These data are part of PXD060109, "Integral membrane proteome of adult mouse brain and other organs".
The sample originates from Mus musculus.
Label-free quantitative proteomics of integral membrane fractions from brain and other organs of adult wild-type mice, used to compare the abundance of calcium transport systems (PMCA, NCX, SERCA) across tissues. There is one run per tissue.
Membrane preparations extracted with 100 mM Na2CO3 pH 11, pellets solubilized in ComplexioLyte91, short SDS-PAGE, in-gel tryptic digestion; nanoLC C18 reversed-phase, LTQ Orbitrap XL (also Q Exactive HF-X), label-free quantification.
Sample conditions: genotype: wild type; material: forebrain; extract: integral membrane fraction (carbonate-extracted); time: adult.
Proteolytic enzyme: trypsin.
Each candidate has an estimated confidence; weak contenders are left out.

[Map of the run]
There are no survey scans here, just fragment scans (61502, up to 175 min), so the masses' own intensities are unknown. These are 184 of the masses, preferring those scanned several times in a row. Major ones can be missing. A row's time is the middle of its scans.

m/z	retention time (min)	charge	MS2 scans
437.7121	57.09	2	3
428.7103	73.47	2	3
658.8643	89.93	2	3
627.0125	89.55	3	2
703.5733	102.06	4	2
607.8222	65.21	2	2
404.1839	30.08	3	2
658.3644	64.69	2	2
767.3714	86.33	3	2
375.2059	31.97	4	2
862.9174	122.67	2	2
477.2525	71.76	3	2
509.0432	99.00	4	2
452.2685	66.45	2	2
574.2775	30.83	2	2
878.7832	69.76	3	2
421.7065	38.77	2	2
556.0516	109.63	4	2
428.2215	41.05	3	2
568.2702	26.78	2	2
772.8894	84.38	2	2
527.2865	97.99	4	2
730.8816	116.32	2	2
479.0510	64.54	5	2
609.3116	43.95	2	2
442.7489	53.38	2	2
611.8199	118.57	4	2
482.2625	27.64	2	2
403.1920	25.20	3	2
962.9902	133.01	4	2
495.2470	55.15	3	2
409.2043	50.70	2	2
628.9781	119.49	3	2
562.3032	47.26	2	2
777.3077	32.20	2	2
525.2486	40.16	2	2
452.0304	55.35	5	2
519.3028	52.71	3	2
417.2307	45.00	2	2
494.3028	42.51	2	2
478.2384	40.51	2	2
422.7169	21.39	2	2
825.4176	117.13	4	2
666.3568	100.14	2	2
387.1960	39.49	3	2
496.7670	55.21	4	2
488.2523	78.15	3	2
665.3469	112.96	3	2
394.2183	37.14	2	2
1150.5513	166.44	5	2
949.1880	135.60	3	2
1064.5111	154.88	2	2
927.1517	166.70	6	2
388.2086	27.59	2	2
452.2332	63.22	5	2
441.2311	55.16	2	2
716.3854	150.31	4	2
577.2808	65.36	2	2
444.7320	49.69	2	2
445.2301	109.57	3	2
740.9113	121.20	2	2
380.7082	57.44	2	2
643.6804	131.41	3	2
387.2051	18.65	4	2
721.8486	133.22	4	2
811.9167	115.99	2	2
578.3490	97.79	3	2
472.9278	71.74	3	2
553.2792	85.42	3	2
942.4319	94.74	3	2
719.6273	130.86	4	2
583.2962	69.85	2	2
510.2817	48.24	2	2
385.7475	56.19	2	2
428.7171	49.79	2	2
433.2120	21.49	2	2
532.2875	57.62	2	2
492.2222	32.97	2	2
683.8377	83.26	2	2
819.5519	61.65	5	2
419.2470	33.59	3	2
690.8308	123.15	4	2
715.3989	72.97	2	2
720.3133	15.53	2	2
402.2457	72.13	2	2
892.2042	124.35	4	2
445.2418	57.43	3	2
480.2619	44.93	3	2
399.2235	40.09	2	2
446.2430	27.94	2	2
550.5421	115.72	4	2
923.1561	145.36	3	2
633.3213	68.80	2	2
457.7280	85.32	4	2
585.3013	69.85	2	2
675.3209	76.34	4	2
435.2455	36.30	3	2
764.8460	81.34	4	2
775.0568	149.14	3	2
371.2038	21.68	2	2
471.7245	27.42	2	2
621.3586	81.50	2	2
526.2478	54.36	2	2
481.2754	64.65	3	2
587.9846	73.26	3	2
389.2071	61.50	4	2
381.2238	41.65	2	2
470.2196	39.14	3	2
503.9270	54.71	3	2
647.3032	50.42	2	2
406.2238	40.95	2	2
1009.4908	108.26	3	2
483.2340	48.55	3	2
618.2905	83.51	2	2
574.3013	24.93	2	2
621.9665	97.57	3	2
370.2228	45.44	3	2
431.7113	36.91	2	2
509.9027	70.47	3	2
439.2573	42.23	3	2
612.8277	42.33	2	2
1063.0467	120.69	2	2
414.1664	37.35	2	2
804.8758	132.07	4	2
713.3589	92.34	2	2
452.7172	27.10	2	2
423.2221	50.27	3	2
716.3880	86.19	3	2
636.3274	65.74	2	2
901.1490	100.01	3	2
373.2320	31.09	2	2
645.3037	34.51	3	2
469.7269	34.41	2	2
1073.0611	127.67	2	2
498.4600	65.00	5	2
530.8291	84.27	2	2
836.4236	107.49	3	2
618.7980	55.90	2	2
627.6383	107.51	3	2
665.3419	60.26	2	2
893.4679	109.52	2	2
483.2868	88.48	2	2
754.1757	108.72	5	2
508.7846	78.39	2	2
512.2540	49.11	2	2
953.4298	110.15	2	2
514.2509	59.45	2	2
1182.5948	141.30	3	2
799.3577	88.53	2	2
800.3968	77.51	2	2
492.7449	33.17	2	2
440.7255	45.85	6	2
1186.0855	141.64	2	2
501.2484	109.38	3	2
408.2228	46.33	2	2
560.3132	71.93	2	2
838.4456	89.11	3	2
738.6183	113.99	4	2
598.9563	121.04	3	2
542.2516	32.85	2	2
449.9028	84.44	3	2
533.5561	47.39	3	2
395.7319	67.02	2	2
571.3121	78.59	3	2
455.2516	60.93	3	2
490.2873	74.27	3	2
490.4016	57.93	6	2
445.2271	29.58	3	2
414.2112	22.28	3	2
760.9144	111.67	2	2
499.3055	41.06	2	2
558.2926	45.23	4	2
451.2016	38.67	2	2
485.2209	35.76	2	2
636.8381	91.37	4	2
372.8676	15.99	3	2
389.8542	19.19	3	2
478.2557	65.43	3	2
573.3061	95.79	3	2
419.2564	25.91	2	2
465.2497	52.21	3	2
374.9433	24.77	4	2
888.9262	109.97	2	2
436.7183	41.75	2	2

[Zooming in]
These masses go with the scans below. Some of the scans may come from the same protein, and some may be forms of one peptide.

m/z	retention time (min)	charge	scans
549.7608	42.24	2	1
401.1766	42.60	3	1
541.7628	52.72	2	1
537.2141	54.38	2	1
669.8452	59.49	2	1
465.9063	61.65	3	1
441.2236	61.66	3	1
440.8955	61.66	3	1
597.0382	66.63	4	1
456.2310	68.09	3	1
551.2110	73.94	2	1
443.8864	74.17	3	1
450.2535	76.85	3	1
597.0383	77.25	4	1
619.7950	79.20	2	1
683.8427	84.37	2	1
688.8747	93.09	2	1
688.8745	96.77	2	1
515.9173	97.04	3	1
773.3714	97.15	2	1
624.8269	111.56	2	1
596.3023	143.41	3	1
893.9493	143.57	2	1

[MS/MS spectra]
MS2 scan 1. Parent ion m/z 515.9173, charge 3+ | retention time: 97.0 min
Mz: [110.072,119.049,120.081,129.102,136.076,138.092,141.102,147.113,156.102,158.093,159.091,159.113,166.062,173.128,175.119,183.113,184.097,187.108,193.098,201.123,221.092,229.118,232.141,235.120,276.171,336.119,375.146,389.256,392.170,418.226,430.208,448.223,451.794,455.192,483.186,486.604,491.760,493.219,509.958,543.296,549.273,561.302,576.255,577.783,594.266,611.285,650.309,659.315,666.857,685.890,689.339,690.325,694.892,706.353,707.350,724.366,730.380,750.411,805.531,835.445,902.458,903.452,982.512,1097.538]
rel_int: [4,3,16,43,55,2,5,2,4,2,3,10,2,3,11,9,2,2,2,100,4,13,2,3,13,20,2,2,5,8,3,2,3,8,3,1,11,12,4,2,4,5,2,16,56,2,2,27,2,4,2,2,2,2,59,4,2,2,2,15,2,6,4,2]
Peak annotations: 175.119 [y1 +R]; 232.141 [y2 +G]; 392.170 [y3 +C[+57.0215]]; 493.219 [y4 +T]; 594.266 [y5 +T]; 707.350 [y6 +I]; 835.445 [y7 +K]; 418.226 [y7++]; 982.512 [y8 +F]; 491.760 [y8++]; 1097.538 [y9 +D]; 549.273 [y9++]; 659.315 [y11++ +YG]; 229.118 [b2 +DL]; 577.783 [b10++]; 158.093 [y1-NH3]; 375.146 [y3-NH3]; 576.255 [y5-H2O]; 689.339 [y6-H2O]; 690.325 [y6-NH3]; 650.309 [y11-H2O++]; 201.123 [a2]; 193.098 [int YG-CO]; 221.092 [int YG]; 276.171 [int FK]; 336.119 [int YGD]; 389.256 [int FKI]; 483.186 [int YGDF]; 120.081 [immonium F]; 136.076 [immonium Y]
Top candidate: DLYGDFKITTC[+57.0215]GR
Match probability: 99%
Source protein: Neuronal membrane glycoprotein M6-a (Gpm6a, P35802)

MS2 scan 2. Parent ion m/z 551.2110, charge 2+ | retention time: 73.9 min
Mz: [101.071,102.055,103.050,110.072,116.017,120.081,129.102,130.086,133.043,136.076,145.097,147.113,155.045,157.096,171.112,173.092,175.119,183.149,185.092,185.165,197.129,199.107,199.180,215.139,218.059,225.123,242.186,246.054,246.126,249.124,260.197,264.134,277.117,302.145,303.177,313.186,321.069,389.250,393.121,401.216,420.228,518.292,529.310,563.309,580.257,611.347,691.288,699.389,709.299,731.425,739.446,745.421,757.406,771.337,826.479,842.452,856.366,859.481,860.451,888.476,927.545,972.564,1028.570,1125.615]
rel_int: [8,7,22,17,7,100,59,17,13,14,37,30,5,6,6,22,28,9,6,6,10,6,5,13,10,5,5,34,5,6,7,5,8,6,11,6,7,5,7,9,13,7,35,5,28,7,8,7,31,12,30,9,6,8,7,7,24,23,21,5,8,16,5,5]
Peak annotations: 147.113 [y1 +K]; 260.197 [y2 +I]; 420.228 [y3 +C[+57.0215]]; 580.257 [y4 +C[+57.0215]]; 709.299 [y5 +E]; 856.366 [y6 +F]; 246.054 [b2 +[+27.9949]-GC[+57.0215]]; 393.121 [b3 +F]; 129.102 [y1-H2O]; 130.086 [y1-NH3]; 242.186 [y2-H2O]; 691.288 [y5-H2O]; 218.059 [a2]; 102.055 [immonium E]; 120.081 [immonium F]; 133.043 [immonium C(cam)]
Top candidate: [+27.9949]-GC[+57.0215]FEC[+57.0215]C[+57.0215]IK
Match probability: 90%
Source protein: Neuronal membrane glycoprotein M6-a (Gpm6a, P35802) (or a close relative)

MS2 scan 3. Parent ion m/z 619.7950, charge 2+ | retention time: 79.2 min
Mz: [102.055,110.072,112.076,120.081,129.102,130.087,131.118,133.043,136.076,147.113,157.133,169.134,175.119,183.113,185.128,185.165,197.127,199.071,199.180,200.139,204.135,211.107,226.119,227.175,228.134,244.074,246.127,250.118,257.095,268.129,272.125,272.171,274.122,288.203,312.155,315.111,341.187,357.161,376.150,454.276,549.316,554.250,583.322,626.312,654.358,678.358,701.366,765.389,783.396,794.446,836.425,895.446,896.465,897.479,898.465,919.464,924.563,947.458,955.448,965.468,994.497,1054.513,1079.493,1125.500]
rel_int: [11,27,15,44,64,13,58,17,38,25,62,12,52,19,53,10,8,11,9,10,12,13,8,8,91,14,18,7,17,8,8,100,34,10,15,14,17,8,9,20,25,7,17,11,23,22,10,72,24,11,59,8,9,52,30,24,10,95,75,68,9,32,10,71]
Peak annotations: 175.119 [y1 +R]; 288.203 [y2 +L]; 549.316 [y4 +NF]; 678.358 [y5 +E]; 765.389 [y6 +S]; 836.425 [y7 +A]; 965.468 [y8 +T[+27.9949]]; 1125.500 [y9 +C[+57.0215]]; 274.122 [b2 +IC[+57.0215]]; 947.458 [y8-H2O]; 554.250 [y9-H2O++]; 246.127 [a2]; 102.055 [immonium E]; 120.081 [immonium F]; 133.043 [immonium C(cam)]
Top candidate: IC[+57.0215]T[+27.9949]ASENFLR
Match probability: 90%
Source protein: Neuronal membrane glycoprotein M6-a (Gpm6a, P35802)

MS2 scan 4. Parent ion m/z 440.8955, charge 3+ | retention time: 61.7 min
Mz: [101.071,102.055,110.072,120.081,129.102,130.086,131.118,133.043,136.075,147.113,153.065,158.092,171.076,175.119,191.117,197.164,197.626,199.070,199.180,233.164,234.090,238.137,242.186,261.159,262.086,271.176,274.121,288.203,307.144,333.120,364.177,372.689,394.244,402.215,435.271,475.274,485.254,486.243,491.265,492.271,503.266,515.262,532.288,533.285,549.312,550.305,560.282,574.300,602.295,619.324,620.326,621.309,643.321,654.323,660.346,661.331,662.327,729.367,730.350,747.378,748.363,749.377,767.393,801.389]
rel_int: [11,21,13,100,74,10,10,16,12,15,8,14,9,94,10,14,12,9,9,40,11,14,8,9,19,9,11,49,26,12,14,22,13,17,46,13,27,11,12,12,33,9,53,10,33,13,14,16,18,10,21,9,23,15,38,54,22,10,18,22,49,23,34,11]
Relative to scan 3, this peptide measures about 82.09 Da heavier. Shared peaks include scan 3's y1, y2 and y4.
Peak annotations: 175.119 [y1 +R]; 288.203 [y2 +L]; 435.271 [y3 +F]; 549.312 [y4 +N]; 660.346 [y5 +E[-18.0106]]; 747.378 [y6 +S]; 242.186 [b2 +KI]; 402.215 [b3 +C[+57.0215]]; 503.266 [b4 +T]; 574.300 [b5 +A]; 661.331 [b6 +S]; 158.092 [y1-NH3]; 271.176 [y2-NH3]; 532.288 [y4-NH3]; 729.367 [y6-H2O]; 730.350 [y6-NH3]; 801.389 [y7-NH3]; 485.254 [b4-H2O]; 486.243 [b4-NH3]; 643.321 [b6-H2O]; 171.076 [int SE[-18.0106]-CO]; 199.070 [int SE[-18.0106]]; 233.164 [int FL-CO]; 234.090 [int C[+57.0215]T-CO]; 261.159 [int FL]; 262.086 [int C[+57.0215]T]; 274.121 [int IC[+57.0215]]; 333.120 [int C[+57.0215]TA]; 120.081 [immonium F]; 133.043 [immonium C(cam)]
Top candidate: KIC[+57.0215]TASE[-18.0106]NFLR
Match probability: 80%
Not ruled out: KIC[+57.0215]TAS[-18.0106]ENFLR (prob. 5%)
Same sequence; the site is what is uncertain.
Source protein: Neuronal membrane glycoprotein M6-a (Gpm6a, P35802)

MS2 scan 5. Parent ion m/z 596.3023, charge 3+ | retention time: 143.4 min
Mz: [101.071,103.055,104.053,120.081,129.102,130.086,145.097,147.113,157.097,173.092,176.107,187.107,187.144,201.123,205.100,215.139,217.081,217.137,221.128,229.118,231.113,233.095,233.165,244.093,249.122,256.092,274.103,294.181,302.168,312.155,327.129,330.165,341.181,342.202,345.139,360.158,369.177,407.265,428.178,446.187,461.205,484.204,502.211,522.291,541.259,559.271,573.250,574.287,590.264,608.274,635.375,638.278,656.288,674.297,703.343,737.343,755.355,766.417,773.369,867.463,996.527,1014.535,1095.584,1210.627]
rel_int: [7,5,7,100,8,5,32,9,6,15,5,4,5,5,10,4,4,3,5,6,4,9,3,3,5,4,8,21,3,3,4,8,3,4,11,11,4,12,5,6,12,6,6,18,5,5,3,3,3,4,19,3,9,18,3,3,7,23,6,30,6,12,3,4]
Peak annotations: 147.113 [y1 +K]; 294.181 [y2 +F]; 407.265 [y3 +I]; 522.291 [y4 +D]; 635.375 [y5 +I]; 766.417 [y6 +M]; 867.463 [y7 +T]; 1014.535 [y8 +F]; 173.092 [b2 +TA]; 345.139 [b4 +GD]; 446.187 [b5 +T]; 559.271 [b6 +L]; 674.297 [b7 +D]; 773.369 [b8 +V]; 129.102 [y1-H2O]; 130.086 [y1-NH3]; 996.527 [y8-H2O]; 1095.584 [y9-H2O]; 1210.627 [y10-H2O]; 327.129 [b4-H2O]; 428.178 [b5-H2O]; 541.259 [b6-H2O]; 656.288 [b7-H2O]; 755.355 [b8-H2O]; 145.097 [a2]; 187.144 [int TL-CO]; 201.123 [int LD-CO]; 205.100 [int TM-CO]; 215.139 [int TL]; 217.081 [int DT]; 221.128 [int FT-CO]; 229.118 [int LD]; 231.113 [int FT-H2O]; 233.095 [int TM]; 244.093 [int AGD]; 249.122 [int FT]; 256.092 [int GDT-H2O]; 274.103 [int GDT]; 312.155 [int DTL-H2O]; 330.165 [int DTL]; 342.202 [int IDI]; 360.158 [int MID]; 461.205 [int TMID]; 104.053 [immonium M]; 120.081 [immonium F]
Top candidate: TAGDTLDVFTMIDIFK
Match probability: 99%
Source protein: Neuronal membrane glycoprotein M6-a (Gpm6a, P35802)

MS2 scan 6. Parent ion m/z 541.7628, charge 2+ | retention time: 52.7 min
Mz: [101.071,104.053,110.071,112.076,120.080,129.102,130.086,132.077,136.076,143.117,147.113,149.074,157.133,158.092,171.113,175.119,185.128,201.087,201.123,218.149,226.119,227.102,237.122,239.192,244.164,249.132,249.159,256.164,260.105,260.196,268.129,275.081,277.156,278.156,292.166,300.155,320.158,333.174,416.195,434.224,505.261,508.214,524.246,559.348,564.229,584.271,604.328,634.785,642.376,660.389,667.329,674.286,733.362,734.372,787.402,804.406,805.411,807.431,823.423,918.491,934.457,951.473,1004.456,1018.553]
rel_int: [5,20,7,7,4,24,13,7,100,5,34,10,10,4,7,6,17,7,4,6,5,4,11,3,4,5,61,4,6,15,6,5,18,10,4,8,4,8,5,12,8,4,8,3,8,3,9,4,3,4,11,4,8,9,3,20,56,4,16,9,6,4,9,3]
Peak annotations: 147.113 [y1 +K]; 260.196 [y2 +I]; 667.329 [y5 +YED]; 823.423 [y6 +K[+27.9949]]; 951.473 [y7 +Q]; 260.105 [b2 +MQ]; 416.195 [b3 +K[+27.9949]]; 129.102 [y1-H2O]; 130.086 [y1-NH3]; 805.411 [y6-H2O]; 934.457 [y7-NH3]; 292.166 [int K[+27.9949]Y-CO]; 320.158 [int K[+27.9949]Y]; 564.229 [int K[+27.9949]YED]; 101.071 [immonium Q]; 104.053 [immonium M]; 136.076 [immonium Y]
Top candidate: MQK[+27.9949]YEDIK
Match probability: 90%
Source protein: Neuronal membrane glycoprotein M6-a (Gpm6a, P35802)

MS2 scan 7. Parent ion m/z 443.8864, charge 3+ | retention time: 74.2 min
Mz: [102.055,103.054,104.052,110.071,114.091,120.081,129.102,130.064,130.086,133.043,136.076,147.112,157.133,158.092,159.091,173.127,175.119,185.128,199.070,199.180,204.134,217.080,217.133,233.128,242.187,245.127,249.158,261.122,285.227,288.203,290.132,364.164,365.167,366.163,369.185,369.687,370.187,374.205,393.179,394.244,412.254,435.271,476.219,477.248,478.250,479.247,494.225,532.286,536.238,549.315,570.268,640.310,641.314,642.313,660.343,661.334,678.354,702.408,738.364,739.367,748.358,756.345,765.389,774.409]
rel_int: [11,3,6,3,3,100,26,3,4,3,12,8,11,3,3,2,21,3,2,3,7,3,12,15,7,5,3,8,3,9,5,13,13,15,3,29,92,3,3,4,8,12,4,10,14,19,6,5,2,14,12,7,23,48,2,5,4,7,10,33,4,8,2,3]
Compared with scan 3, this peptide measures about 91.06 Da heavier. Recurring here: that scan's y1, y2, y4, y5 and y6.
Peak annotations: 175.119 [y1 +R]; 288.203 [y2 +L]; 435.271 [y3 +F]; 549.315 [y4 +N]; 678.354 [y5 +E]; 765.389 [y6 +S]; 242.187 [b2 +KI]; 393.179 [b3 +C[+47.9847]]; 494.225 [b4 +T]; 158.092 [y1-NH3]; 532.286 [y4-NH3]; 660.343 [y5-H2O]; 661.334 [y5-NH3]; 748.358 [y6-NH3]; 476.219 [b4-H2O]; 102.055 [immonium E]; 120.081 [immonium F]
Top candidate: KIC[+47.9847]TASENFLR
Match probability: 90%
Source protein: Neuronal membrane glycoprotein M6-a (Gpm6a, P35802)

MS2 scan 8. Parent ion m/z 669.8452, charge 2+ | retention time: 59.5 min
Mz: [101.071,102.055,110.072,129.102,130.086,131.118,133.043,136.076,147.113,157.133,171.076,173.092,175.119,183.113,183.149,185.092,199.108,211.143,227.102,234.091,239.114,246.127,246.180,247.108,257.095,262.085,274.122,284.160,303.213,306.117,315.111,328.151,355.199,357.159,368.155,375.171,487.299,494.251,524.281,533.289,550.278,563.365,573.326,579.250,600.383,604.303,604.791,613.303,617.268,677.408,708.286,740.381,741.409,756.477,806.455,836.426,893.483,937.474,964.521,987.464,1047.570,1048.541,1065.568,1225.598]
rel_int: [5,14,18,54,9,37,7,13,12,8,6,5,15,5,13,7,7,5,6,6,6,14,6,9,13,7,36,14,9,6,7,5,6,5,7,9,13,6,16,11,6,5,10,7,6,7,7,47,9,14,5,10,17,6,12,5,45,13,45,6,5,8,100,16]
Peak annotations: nothing assigned
Top candidate: unidentified

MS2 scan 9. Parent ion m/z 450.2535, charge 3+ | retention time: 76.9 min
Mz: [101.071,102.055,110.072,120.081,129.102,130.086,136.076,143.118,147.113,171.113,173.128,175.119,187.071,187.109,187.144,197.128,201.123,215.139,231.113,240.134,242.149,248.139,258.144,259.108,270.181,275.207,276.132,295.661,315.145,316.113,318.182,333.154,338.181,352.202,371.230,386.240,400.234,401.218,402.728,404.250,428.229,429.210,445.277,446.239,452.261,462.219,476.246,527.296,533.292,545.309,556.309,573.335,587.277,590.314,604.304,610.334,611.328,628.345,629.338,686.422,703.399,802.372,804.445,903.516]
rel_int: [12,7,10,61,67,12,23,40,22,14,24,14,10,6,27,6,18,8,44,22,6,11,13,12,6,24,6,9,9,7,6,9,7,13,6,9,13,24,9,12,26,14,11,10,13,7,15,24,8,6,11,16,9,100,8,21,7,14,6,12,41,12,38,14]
Peak annotations: 147.113 [y1 +K]; 275.207 [y2 +K]; 404.250 [y3 +E]; 533.292 [y4 +E]; 590.314 [y5 +G]; 295.661 [y5++]; 703.399 [y6 +I]; 352.202 [y6++]; 804.445 [y7 +T]; 402.728 [y7++]; 903.516 [y8 +V]; 452.261 [y8++]; 276.132 [b2 +QF]; 333.154 [b3 +G]; 446.239 [b4 +I]; 545.309 [b5 +V]; 129.102 [y1-H2O]; 130.086 [y1-NH3]; 386.240 [y3-H2O]; 258.144 [y4-H2O++]; 259.108 [b2-NH3]; 315.145 [b3-H2O]; 428.229 [b4-H2O]; 429.210 [b4-NH3]; 527.296 [b5-H2O]; 628.345 [b6-H2O]; 101.071 [a1]; 248.139 [a2]; 143.118 [int GI-CO]; 171.113 [int GI]; 173.128 [int VT-CO]; 187.071 [int GE]; 187.144 [int TI-CO]; 197.128 [int TI-H2O]; 201.123 [int VT]; 215.139 [int TI]; 270.181 [int GIV]; 316.113 [int GEE]; 318.182 [int FGI]; 371.230 [int GIVT]; 102.055 [immonium E]; 120.081 [immonium F]
Top candidate: QFGIVTIGEEKK
Match probability: 99%
Source protein: Neuronal membrane glycoprotein M6-a (Gpm6a, P35802)

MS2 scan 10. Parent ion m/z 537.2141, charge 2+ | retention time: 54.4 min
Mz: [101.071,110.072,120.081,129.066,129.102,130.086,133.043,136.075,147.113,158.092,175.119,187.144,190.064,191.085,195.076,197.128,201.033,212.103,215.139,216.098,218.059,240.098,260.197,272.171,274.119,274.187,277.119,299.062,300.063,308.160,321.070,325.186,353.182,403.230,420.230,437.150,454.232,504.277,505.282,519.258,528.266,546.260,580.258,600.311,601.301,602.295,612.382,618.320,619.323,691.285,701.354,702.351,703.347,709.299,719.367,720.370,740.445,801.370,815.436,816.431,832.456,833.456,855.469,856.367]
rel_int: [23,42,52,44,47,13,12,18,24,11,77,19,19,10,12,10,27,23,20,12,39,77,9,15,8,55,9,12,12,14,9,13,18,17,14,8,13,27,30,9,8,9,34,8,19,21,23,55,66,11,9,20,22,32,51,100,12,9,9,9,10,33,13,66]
Relative to scan 2, this peptide measures about 27.99 Da lighter. The peaks in common include that scan's y1, y2, y3, y4, y5 and y6. Shifted by that mass: that scan's b2 to 218.059.
Peak annotations: 147.113 [y1 +K]; 260.197 [y2 +I]; 420.230 [y3 +C[+57.0215]]; 580.258 [y4 +C[+57.0215]]; 709.299 [y5 +E]; 856.367 [y6 +F]; 218.059 [b2 +GC[+57.0215]]; 129.102 [y1-H2O]; 130.086 [y1-NH3]; 691.285 [y5-H2O]; 190.064 [a2]; 120.081 [immonium F]; 133.043 [immonium C(cam)]
Top candidate: GC[+57.0215]FEC[+57.0215]C[+57.0215]IK
Match probability: 99%
Source protein: Neuronal membrane glycoprotein M6-a (Gpm6a, P35802) (or a close relative)

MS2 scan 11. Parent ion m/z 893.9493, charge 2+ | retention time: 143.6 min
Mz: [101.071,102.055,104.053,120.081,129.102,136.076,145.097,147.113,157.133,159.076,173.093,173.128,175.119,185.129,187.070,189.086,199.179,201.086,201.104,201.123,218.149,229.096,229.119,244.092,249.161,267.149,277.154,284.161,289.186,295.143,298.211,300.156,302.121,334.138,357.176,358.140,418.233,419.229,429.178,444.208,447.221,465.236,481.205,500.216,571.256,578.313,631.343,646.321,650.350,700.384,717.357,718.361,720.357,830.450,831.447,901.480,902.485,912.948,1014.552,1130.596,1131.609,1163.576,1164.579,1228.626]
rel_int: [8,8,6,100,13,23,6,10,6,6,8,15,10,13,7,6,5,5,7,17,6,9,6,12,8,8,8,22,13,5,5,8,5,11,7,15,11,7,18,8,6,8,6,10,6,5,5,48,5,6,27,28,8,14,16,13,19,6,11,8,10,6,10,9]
The same neutral mass as scan 5, at another charge and at about the same time. The peaks in common include scan 5's b2, y1 and y8.
Peak annotations: 147.113 [y1 +K]; 1014.552 [y8]; 1228.626 [y10 +DV]; 173.093 [b2 +TA]; 129.102 [y1-H2O]; 277.154 [y2-NH3]; 145.097 [a2]; 244.092 [int AGD]; 104.053 [immonium M]; 120.081 [immonium F]
Top candidate: TAGDTLDVFTMIDIFK
Match probability: 90%
Source protein: Neuronal membrane glycoprotein M6-a (Gpm6a, P35802)
Probable co-eluting peptide: TSLYLASSASAEFFADIALAPMEAAK, charge 3, m/z 892.45; its peaks: 189.086 [b2]; 218.149 [y2]; 289.186 [y3]; 465.236 [b4]; 646.321 [y6]; 717.357 [y7]; 901.480 [y9]

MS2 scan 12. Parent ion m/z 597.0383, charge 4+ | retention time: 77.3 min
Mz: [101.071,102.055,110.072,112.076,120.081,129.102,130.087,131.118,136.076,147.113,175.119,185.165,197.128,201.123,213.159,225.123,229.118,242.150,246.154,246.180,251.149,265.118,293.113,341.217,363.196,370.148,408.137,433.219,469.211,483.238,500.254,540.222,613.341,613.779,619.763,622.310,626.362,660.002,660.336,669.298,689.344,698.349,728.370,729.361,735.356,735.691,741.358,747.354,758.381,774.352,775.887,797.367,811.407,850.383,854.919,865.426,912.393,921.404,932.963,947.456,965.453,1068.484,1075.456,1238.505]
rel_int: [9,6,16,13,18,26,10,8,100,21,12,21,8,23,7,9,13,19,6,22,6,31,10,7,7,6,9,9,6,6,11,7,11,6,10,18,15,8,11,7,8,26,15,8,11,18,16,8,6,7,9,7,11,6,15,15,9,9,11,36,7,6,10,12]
Peak annotations: 175.119 [y1 +R]; 363.196 [y3 +ST]; 500.254 [y4 +H]; 613.341 [y5 +I]; 728.370 [y6 +D]; 865.426 [y7 +H]; 433.219 [y7++]; 747.354 [y12++]; 811.407 [y13++ +K]; 854.919 [y14++ +S]; 932.963 [y15++ +K[+27.9949]]; 622.310 [y15+++]; 660.002 [y16+++ +I]; 698.349 [y17+++ +D]; 741.358 [y18+++ +E]; 293.113 [b2 +YE]; 408.137 [b3 +D]; 483.238 [y4-NH3]; 265.118 [a2]; 201.123 [int DI-CO]; 229.118 [int DI]; 251.149 [int LH]; 101.071 [immonium Q]; 102.055 [immonium E]; 110.072 [immonium H]; 136.076 [immonium Y]; 660.336 [y16+++ isotope]
Top candidate: YEDIK[+27.9949]SKEEQELHDIHSTR
Match probability: 80%
Not ruled out: YEDIKS[+27.9949]KEEQELHDIHSTR (prob. 10%)
Same sequence; the site is what is uncertain.
Source protein: Neuronal membrane glycoprotein M6-a (Gpm6a, P35802)

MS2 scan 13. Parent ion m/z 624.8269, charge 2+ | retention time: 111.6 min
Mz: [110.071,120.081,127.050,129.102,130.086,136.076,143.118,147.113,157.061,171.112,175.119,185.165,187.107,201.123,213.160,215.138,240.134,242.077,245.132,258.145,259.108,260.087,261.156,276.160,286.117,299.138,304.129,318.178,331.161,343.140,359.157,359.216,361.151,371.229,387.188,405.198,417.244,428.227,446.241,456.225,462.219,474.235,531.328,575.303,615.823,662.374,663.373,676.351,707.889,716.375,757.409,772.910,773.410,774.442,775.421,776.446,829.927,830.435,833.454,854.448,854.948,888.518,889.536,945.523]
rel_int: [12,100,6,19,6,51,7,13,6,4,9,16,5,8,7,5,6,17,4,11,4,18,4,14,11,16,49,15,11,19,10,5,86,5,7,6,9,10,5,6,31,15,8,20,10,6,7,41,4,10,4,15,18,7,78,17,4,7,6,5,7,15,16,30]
Peak annotations: 147.113 [y1 +K]; 405.198 [y3 +EE]; 462.219 [y4 +G]; 575.303 [y5 +I]; 676.351 [y6 +T]; 775.421 [y7 +V]; 945.523 [y9 +GI]; 157.061 [b1 +[+27.9949]-Q]; 304.129 [b2 +F]; 361.151 [b3 +G]; 474.235 [b4 +I]; 129.102 [y1-H2O]; 130.086 [y1-NH3]; 258.145 [y2-H2O]; 387.188 [y3-H2O]; 757.409 [y7-H2O]; 286.117 [b2-H2O]; 343.140 [b3-H2O]; 456.225 [b4-H2O]; 446.241 [a4]; 615.823 [precursor-H2O++]; 143.118 [int GI-CO]; 171.112 [int GI]; 185.165 [int IV-CO]; 201.123 [int VT]; 213.160 [int IV]; 215.138 [int TI]; 371.229 [int GIVT]; 120.081 [immonium F]
Top candidate: [+27.9949]-QFGIVTIGEEK
Match probability: 90%
Source protein: Neuronal membrane glycoprotein M6-a (Gpm6a, P35802)

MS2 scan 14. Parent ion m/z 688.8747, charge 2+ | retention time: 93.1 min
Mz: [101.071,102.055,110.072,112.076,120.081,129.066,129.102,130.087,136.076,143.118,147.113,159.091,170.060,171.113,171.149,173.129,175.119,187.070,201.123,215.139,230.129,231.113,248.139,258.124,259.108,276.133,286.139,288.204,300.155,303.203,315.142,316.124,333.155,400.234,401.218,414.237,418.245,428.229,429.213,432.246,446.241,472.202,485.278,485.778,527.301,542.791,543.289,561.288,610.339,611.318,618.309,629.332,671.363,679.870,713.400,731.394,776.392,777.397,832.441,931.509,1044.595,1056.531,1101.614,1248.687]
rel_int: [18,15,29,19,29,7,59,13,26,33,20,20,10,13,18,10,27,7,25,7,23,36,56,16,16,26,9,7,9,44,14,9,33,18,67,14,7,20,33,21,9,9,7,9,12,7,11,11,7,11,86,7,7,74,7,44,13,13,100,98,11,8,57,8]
Compared with scan 9, this peptide measures about 28.00 Da heavier. Shared peaks include scan 9's b2, b3, b4 and y1. Moved by the same mass: scan 9's y2 to 303.203, y3 to 432.246, y4 to 561.288, y5 to 618.309, y6 to 731.394.
Peak annotations: 147.113 [y1 +K]; 303.203 [y2 +K[+27.9949]]; 432.246 [y3 +E]; 561.288 [y4 +E]; 618.309 [y5 +G]; 731.394 [y6 +I]; 832.441 [y7 +T]; 931.509 [y8 +V]; 1044.595 [y9 +I]; 1101.614 [y10 +G]; 1248.687 [y11 +F]; 276.133 [b2 +QF]; 333.155 [b3 +G]; 446.241 [b4 +I]; 129.102 [y1-H2O]; 130.087 [y1-NH3]; 414.237 [y3-H2O]; 258.124 [b2-H2O]; 259.108 [b2-NH3]; 315.142 [b3-H2O]; 428.229 [b4-H2O]; 429.213 [b4-NH3]; 527.301 [b5-H2O]; 629.332 [b6-NH3]; 1056.531 [b10-H2O]; 101.071 [a1]; 248.139 [a2]; 418.245 [a4]; 679.870 [precursor-H2O++]; 143.118 [int GI-CO]; 171.113 [int GI]; 173.129 [int VT-CO]; 187.070 [int GE]; 201.123 [int VT]; 215.139 [int TI]; 286.139 [int EK[+27.9949]]; 300.155 [int IGE]; 472.202 [int GEEK[+27.9949]]; 102.055 [immonium E]; 120.081 [immonium F]
Top candidate: QFGIVTIGEEK[+27.9949]K
Match probability: 90%
Source protein: Neuronal membrane glycoprotein M6-a (Gpm6a, P35802)

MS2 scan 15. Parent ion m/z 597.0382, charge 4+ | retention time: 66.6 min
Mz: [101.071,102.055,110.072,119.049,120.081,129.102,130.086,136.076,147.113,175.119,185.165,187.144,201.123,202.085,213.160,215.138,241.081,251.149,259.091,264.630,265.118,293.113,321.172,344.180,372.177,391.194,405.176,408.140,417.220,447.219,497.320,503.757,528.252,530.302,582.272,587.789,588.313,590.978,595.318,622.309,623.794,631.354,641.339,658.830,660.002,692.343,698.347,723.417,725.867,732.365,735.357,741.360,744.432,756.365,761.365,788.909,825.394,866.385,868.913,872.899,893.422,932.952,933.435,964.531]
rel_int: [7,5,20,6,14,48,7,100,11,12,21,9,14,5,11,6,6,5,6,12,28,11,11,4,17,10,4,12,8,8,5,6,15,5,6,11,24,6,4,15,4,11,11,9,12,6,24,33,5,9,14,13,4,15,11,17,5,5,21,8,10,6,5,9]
Peak annotations: 175.119 [y1 +R]; 391.194 [y3 +S[+27.9949]T]; 528.252 [y4 +H]; 264.630 [y4++]; 641.339 [y5 +I]; 321.172 [y5++]; 756.365 [y6 +D]; 893.422 [y7 +H]; 447.219 [y7++]; 503.757 [y8++ +L]; 825.394 [y13++]; 868.913 [y14++ +S]; 932.952 [y15++ +K]; 622.309 [y15+++]; 660.002 [y16+++ +I]; 698.347 [y17+++ +D]; 741.360 [y18+++ +E]; 293.113 [b2 +YE]; 408.140 [b3 +D]; 872.899 [b14++]; 582.272 [b14+++]; 623.794 [y10-NH3++]; 265.118 [a2]; 241.081 [int EE-H2O]; 251.149 [int LH]; 259.091 [int EE]; 101.071 [immonium Q]; 102.055 [immonium E]; 110.072 [immonium H]; 136.076 [immonium Y]
Top candidate: YEDIKSKEEQELHDIHS[+27.9949]TR
Match probability: 60%
Not ruled out: YEDIKSKEEQELHDIHST[+27.9949]R (prob. 30%)
Same sequence; the site is what is uncertain.
Source protein: Neuronal membrane glycoprotein M6-a (Gpm6a, P35802)

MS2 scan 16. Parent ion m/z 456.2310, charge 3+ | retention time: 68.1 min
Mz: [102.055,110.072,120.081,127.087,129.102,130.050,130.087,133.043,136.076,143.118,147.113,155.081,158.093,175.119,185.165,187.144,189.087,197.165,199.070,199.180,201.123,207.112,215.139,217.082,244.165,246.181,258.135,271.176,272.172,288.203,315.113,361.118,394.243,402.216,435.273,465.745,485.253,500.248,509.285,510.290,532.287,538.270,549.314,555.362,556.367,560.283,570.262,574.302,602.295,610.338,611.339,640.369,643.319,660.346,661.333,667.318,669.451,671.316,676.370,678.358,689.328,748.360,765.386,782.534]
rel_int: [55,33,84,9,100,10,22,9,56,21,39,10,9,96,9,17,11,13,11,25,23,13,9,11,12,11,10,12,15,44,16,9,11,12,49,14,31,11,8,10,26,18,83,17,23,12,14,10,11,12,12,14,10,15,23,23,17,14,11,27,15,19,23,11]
Peak annotations: 175.119 [y1 +R]; 288.203 [y2 +L]; 435.273 [y3 +F]; 549.314 [y4 +N]; 678.358 [y5 +E]; 765.386 [y6 +S]; 402.216 [b3 +KIC[+57.0215]]; 602.295 [b5 +T[+27.9949]A]; 689.328 [b6 +S]; 158.093 [y1-NH3]; 271.176 [y2-NH3]; 532.287 [y4-NH3]; 660.346 [y5-H2O]; 661.333 [y5-NH3]; 748.360 [y6-NH3]; 671.316 [b6-H2O]; 574.302 [a5]; 361.118 [int C[+57.0215]T[+27.9949]A]; 102.055 [immonium E]; 120.081 [immonium F]; 133.043 [immonium C(cam)]
Top candidate: KIC[+57.0215]T[+27.9949]ASENFLR
Match probability: 45%
Not ruled out: KIC[+57.0215]TAS[+27.9949]ENFLR (prob. 35%)
Same sequence; the site is what is uncertain.
Source protein: Neuronal membrane glycoprotein M6-a (Gpm6a, P35802), if the peptide is right

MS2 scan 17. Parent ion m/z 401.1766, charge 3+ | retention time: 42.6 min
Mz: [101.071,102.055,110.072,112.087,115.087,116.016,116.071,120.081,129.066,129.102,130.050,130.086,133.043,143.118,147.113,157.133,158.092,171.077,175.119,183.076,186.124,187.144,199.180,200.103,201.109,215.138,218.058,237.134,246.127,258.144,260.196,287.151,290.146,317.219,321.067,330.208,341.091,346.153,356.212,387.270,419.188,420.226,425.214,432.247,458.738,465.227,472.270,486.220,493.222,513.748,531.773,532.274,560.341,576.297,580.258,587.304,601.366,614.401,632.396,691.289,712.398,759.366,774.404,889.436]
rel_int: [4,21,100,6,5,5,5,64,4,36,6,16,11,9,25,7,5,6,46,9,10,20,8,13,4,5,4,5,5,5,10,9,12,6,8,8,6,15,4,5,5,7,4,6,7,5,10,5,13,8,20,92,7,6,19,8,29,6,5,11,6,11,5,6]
Relative to scan 10, this peptide measures about 128.09 Da heavier. The peaks in common include that scan's y1, y2, y3 and y4. Moved by the same mass: scan 10's b2 to 346.153 (b3 here).
Peak annotations: 147.113 [y1 +K]; 260.196 [y2 +I]; 420.226 [y3 +C[+57.0215]]; 580.258 [y4 +C[+57.0215]]; 186.124 [b2 +KG]; 346.153 [b3 +C[+57.0215]]; 493.222 [b4 +F]; 129.102 [y1-H2O]; 130.086 [y1-NH3]; 691.289 [y5-H2O]; 465.227 [a4]; 102.055 [immonium E]; 120.081 [immonium F]; 133.043 [immonium C(cam)]
Top candidate: KGC[+57.0215]FEC[+57.0215]C[+57.0215]IK
Match probability: 99%
Source protein: Neuronal membrane glycoprotein M6-a (Gpm6a, P35802)

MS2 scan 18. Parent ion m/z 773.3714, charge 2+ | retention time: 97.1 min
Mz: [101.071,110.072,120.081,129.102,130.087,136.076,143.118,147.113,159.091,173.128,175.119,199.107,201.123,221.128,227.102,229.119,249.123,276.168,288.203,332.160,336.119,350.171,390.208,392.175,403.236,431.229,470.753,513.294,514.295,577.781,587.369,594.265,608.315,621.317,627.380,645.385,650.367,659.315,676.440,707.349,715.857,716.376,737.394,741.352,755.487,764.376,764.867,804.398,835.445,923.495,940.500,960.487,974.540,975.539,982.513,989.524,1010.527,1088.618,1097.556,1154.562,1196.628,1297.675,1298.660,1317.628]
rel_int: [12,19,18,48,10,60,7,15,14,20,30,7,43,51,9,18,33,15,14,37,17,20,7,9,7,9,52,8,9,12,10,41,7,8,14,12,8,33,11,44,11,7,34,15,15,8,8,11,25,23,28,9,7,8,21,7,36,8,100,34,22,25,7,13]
Same neutral mass as scan 1, at another charge and at about the same time. The peaks in common include that scan's b2, y1, y5, y6, y7, y8 and y11++.
Peak annotations: 175.119 [y1 +R]; 594.265 [y5]; 707.349 [y6 +I]; 835.445 [y7 +K]; 982.513 [y8 +F]; 1317.628 [y11 +YGD]; 659.315 [y11++]; 715.857 [y12++ +L]; 229.119 [b2 +DL]; 1154.562 [b10]; 201.123 [a2]; 276.168 [int FK]; 336.119 [int YGD]; 120.081 [immonium F]; 136.076 [immonium Y]
Top candidate: DLYGDFKITTC[+57.0215]GR
Match probability: 99%
Source protein: Neuronal membrane glycoprotein M6-a (Gpm6a, P35802)

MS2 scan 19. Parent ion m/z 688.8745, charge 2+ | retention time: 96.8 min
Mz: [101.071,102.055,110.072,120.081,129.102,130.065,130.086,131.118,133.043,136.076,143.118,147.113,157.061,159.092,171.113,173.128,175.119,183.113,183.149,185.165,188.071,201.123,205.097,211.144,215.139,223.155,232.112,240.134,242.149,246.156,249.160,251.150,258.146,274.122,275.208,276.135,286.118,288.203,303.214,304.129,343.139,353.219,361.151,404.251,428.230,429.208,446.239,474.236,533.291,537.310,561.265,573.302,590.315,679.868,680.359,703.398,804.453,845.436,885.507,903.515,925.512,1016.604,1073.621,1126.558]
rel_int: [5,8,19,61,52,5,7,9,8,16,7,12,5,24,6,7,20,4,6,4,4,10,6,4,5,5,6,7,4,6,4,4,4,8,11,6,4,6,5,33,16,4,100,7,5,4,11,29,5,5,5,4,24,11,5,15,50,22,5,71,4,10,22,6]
Compared with scan 9, the neutral mass is about 28.00 Da heavier. Recurring here: that scan's y1, y2, y3, y4, y5, y6, y7 and y8. Moved by the same mass: scan 9's b2 to 304.129, b3 to 361.151, b4 to 474.236, b5 to 573.302.
Peak annotations: 147.113 [y1 +K]; 275.208 [y2 +K]; 404.251 [y3 +E]; 533.291 [y4 +E]; 590.315 [y5 +G]; 703.398 [y6 +I]; 804.453 [y7 +T]; 903.515 [y8 +V]; 1016.604 [y9 +I]; 1073.621 [y10 +G]; 537.310 [y10++]; 157.061 [b1 +[+27.9949]-Q]; 304.129 [b2 +F]; 361.151 [b3 +G]; 474.236 [b4 +I]; 573.302 [b5 +V]; 129.102 [y1-H2O]; 130.086 [y1-NH3]; 885.507 [y8-H2O]; 286.118 [b2-H2O]; 343.139 [b3-H2O]; 276.135 [a2]; 446.239 [a4]; 679.868 [precursor-H2O++]; 680.359 [precursor-NH3++]; 143.118 [int GI-CO]; 171.113 [int GI]; 173.128 [int VT-CO]; 183.113 [int VT-H2O]; 201.123 [int VT]; 205.097 [int FG]; 215.139 [int TI]; 240.134 [int EK-H2O]; 258.146 [int EK]; 101.071 [immonium Q]; 102.055 [immonium E]; 120.081 [immonium F]
Top candidate: [+27.9949]-QFGIVTIGEEKK
Match probability: 90%
Source protein: Neuronal membrane glycoprotein M6-a (Gpm6a, P35802)

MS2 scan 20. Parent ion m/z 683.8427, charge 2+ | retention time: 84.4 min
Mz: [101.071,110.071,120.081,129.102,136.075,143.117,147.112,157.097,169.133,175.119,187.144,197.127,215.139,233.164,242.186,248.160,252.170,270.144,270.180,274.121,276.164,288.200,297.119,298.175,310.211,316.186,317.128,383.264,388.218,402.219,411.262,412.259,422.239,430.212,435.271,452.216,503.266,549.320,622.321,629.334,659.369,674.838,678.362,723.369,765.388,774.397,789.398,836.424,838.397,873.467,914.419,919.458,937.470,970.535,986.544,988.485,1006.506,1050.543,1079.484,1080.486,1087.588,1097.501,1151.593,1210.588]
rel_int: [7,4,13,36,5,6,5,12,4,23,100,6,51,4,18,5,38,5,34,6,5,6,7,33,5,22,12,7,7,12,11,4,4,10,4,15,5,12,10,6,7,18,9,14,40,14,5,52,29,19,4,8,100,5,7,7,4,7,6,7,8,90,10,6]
Relative to scan 3, this peptide measures about 128.10 Da heavier. The peaks in common include scan 3's y1, y2, y4, y5, y6 and y7.
Peak annotations: 175.119 [y1 +R]; 288.200 [y2 +L]; 435.271 [y3 +F]; 549.320 [y4 +N]; 678.362 [y5 +E]; 765.388 [y6 +S]; 836.424 [y7 +A]; 937.470 [y8 +T]; 1097.501 [y9 +C[+57.0215]]; 1210.588 [y10 +I]; 157.097 [b1 +[+27.9949]-K]; 270.180 [b2 +I]; 430.212 [b3 +C[+57.0215]]; 1079.484 [b9]; 919.458 [y8-H2O]; 1080.486 [y9-NH3]; 252.170 [b2-H2O]; 129.102 [a1]; 242.186 [a2]; 402.219 [a3]; 674.838 [precursor-H2O++]; 274.121 [int IC[+57.0215]]; 120.081 [immonium F]
Top candidate: [+27.9949]-KIC[+57.0215]TASENFLR
Match probability: 55%
Not ruled out: K[+27.9949]IC[+57.0215]TASENFLR (prob. 30%)
Same sequence; the site is what is uncertain.
Source protein: Neuronal membrane glycoprotein M6-a (Gpm6a, P35802)

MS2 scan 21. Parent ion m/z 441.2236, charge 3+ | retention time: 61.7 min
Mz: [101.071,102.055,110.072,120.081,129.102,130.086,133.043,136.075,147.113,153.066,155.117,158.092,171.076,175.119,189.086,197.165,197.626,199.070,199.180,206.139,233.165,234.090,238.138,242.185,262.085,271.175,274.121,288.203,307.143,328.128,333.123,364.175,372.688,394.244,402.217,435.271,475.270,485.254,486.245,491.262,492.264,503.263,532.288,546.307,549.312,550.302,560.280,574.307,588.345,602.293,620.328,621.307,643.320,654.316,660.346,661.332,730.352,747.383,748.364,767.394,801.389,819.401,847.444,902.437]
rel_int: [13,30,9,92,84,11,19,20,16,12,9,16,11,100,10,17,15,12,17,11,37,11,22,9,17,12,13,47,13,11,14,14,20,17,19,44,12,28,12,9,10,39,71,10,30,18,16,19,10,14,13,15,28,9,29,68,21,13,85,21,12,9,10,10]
Relative to scan 7, the neutral mass is about 7.99 Da lighter. Shared peaks include scan 7's b2, y1, y2 and y3.
Peak annotations: 175.119 [y1 +R]; 288.203 [y2 +L]; 435.271 [y3 +F]; 532.288 [y4 +N[-17.0265]]; 748.364 [y6 +SE]; 819.401 [y7 +A]; 242.185 [b2 +KI]; 402.217 [b3 +C[+57.0215]]; 503.263 [b4 +T]; 574.307 [b5 +A]; 661.332 [b6 +S]; 158.092 [y1-NH3]; 271.175 [y2-NH3]; 730.352 [y6-H2O]; 801.389 [y7-H2O]; 902.437 [y8-H2O]; 485.254 [b4-H2O]; 643.320 [b6-H2O]; 475.270 [a4]; 546.307 [a5]; 234.090 [int C[+57.0215]T-CO]; 262.085 [int C[+57.0215]T]; 274.121 [int IC[+57.0215]]; 333.123 [int C[+57.0215]TA]; 102.055 [immonium E]; 120.081 [immonium F]; 133.043 [immonium C(cam)]
Top candidate: KIC[+57.0215]TASEN[-17.0265]FLR
Match probability: 70%
Source protein: Neuronal membrane glycoprotein M6-a (Gpm6a, P35802), if the peptide is right

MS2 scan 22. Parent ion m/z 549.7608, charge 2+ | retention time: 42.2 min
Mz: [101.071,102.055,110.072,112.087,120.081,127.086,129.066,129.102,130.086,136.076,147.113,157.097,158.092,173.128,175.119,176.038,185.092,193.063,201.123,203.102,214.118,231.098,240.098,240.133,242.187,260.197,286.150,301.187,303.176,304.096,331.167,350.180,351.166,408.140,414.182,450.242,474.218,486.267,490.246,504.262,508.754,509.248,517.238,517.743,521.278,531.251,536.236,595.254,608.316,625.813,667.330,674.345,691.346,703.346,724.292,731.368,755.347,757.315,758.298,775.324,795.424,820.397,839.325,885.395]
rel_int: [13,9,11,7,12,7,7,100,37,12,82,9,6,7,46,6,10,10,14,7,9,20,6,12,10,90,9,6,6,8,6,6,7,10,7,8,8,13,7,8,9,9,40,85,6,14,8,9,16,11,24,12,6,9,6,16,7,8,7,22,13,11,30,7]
Compared with scan 6, this peptide measures about 16.00 Da heavier. Recurring here: that scan's y1, y2 and y5.
Peak annotations: 147.113 [y1 +K]; 260.197 [y2 +I]; 504.262 [y4 +ED]; 667.330 [y5 +Y]; 795.424 [y6 +K]; 176.038 [b1 +[+27.9949]-M[+15.9949]]; 304.096 [b2 +Q]; 595.254 [b4 +KY]; 724.292 [b5 +E]; 839.325 [b6 +D]; 129.102 [y1-H2O]; 130.086 [y1-NH3]; 242.187 [y2-H2O]; 240.098 [b2-CH4SO]; 414.182 [b3-H2O]; 775.324 [b6-CH4SO]; 408.140 [int YED]; 536.236 [int KYED]; 101.071 [immonium Q]; 102.055 [immonium E]; 136.076 [immonium Y]
Top candidate: [+27.9949]-M[+15.9949]QKYEDIK
Match probability: 90%
Source protein: Neuronal membrane glycoprotein M6-a (Gpm6a, P35802)

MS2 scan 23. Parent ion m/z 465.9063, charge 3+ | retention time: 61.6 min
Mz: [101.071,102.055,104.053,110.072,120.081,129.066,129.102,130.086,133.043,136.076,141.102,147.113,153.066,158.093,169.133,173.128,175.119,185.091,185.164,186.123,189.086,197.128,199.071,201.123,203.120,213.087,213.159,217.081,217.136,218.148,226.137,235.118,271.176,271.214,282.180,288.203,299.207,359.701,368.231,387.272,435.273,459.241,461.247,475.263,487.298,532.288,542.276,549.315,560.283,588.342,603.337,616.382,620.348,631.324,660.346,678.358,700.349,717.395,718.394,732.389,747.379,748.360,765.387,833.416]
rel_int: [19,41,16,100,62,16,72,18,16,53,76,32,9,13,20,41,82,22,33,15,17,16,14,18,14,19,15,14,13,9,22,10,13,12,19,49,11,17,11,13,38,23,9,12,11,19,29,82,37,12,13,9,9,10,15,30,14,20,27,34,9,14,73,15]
Against scan 7, this peptide measures about 66.06 Da heavier. Shared peaks include scan 7's y1, y2, y3, y4, y5 and y6. Shifted by that mass: that scan's b3 to 459.241, b4 to 560.283.
Peak annotations: 175.119 [y1 +R]; 288.203 [y2 +L]; 435.273 [y3 +F]; 549.315 [y4 +N]; 678.358 [y5 +E]; 765.387 [y6 +S]; 186.123 [b1 +[+57.0215]-K]; 299.207 [b2 +I]; 459.241 [b3 +C[+57.0215]]; 560.283 [b4 +T]; 631.324 [b5 +A]; 158.093 [y1-NH3]; 271.176 [y2-NH3]; 532.288 [y4-NH3]; 660.346 [y5-H2O]; 747.379 [y6-H2O]; 748.360 [y6-NH3]; 282.180 [b2-NH3]; 141.102 [b2-H2O++]; 542.276 [b4-H2O]; 700.349 [b6-H2O]; 271.214 [a2]; 189.086 [int SE-CO]; 199.071 [int SE-H2O]; 217.081 [int SE]; 102.055 [immonium E]; 120.081 [immonium F]; 133.043 [immonium C(cam)]
Top candidate: [+57.0215]-KIC[+57.0215]TASENFLR
Match probability: 80%
Not ruled out: K[+57.0215]IC[+57.0215]TASENFLR (prob. 10%)
Same sequence; the site is what is uncertain.
Source protein: Neuronal membrane glycoprotein M6-a (Gpm6a, P35802)

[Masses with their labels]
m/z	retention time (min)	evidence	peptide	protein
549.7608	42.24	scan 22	[+27.9949]-M[+15.9949]QKYEDIK	Gpm6a
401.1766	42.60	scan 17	KGC[+57.0215]FEC[+57.0215]C[+57.0215]IK	Gpm6a
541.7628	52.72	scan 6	MQK[+27.9949]YEDIK	Gpm6a
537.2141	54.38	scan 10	GC[+57.0215]FEC[+57.0215]C[+57.0215]IK	Gpm6a (or a close relative)
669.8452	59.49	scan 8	unassigned	-
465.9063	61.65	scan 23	[+57.0215]-KIC[+57.0215]TASENFLR (site uncertain)	Gpm6a
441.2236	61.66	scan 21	KIC[+57.0215]TASEN[-17.0265]FLR (uncertain)	Gpm6a, if the peptide is right
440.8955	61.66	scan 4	KIC[+57.0215]TASE[-18.0106]NFLR (site uncertain)	Gpm6a
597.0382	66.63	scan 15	YEDIKSKEEQELHDIHS[+27.9949]TR (site uncertain)	Gpm6a
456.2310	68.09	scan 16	KIC[+57.0215]T[+27.9949]ASENFLR (only a guess)	Gpm6a, if the peptide is right
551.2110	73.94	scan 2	[+27.9949]-GC[+57.0215]FEC[+57.0215]C[+57.0215]IK	Gpm6a (or a close relative)
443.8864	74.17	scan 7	KIC[+47.9847]TASENFLR	Gpm6a
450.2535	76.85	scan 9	QFGIVTIGEEKK	Gpm6a
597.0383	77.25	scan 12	YEDIK[+27.9949]SKEEQELHDIHSTR (site uncertain)	Gpm6a
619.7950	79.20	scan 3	IC[+57.0215]T[+27.9949]ASENFLR	Gpm6a
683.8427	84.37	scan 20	[+27.9949]-KIC[+57.0215]TASENFLR (site uncertain)	Gpm6a
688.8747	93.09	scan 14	QFGIVTIGEEK[+27.9949]K	Gpm6a
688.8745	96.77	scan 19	[+27.9949]-QFGIVTIGEEKK	Gpm6a
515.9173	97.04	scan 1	DLYGDFKITTC[+57.0215]GR	Gpm6a
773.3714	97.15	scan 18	DLYGDFKITTC[+57.0215]GR	Gpm6a
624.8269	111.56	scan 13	[+27.9949]-QFGIVTIGEEK	Gpm6a
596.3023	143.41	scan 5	TAGDTLDVFTMIDIFK	Gpm6a
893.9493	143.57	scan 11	TAGDTLDVFTMIDIFK	Gpm6a

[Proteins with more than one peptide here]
- Scans 1, 2, 3, 4, 5, 6, 7, 9, 10, 11, 12, 13, 14, 15, 17, 18, 19, 20, 22 and 23: 10 peptides of Neuronal membrane glycoprotein M6-a (Gpm6a, P35802). These scans cover residues 12-20, 67-82, 112-124, 179-200 and 248-269 of its 278 residues. 1 of the peptides could also come from a close relative. Scans 16 and 21 may belong here too.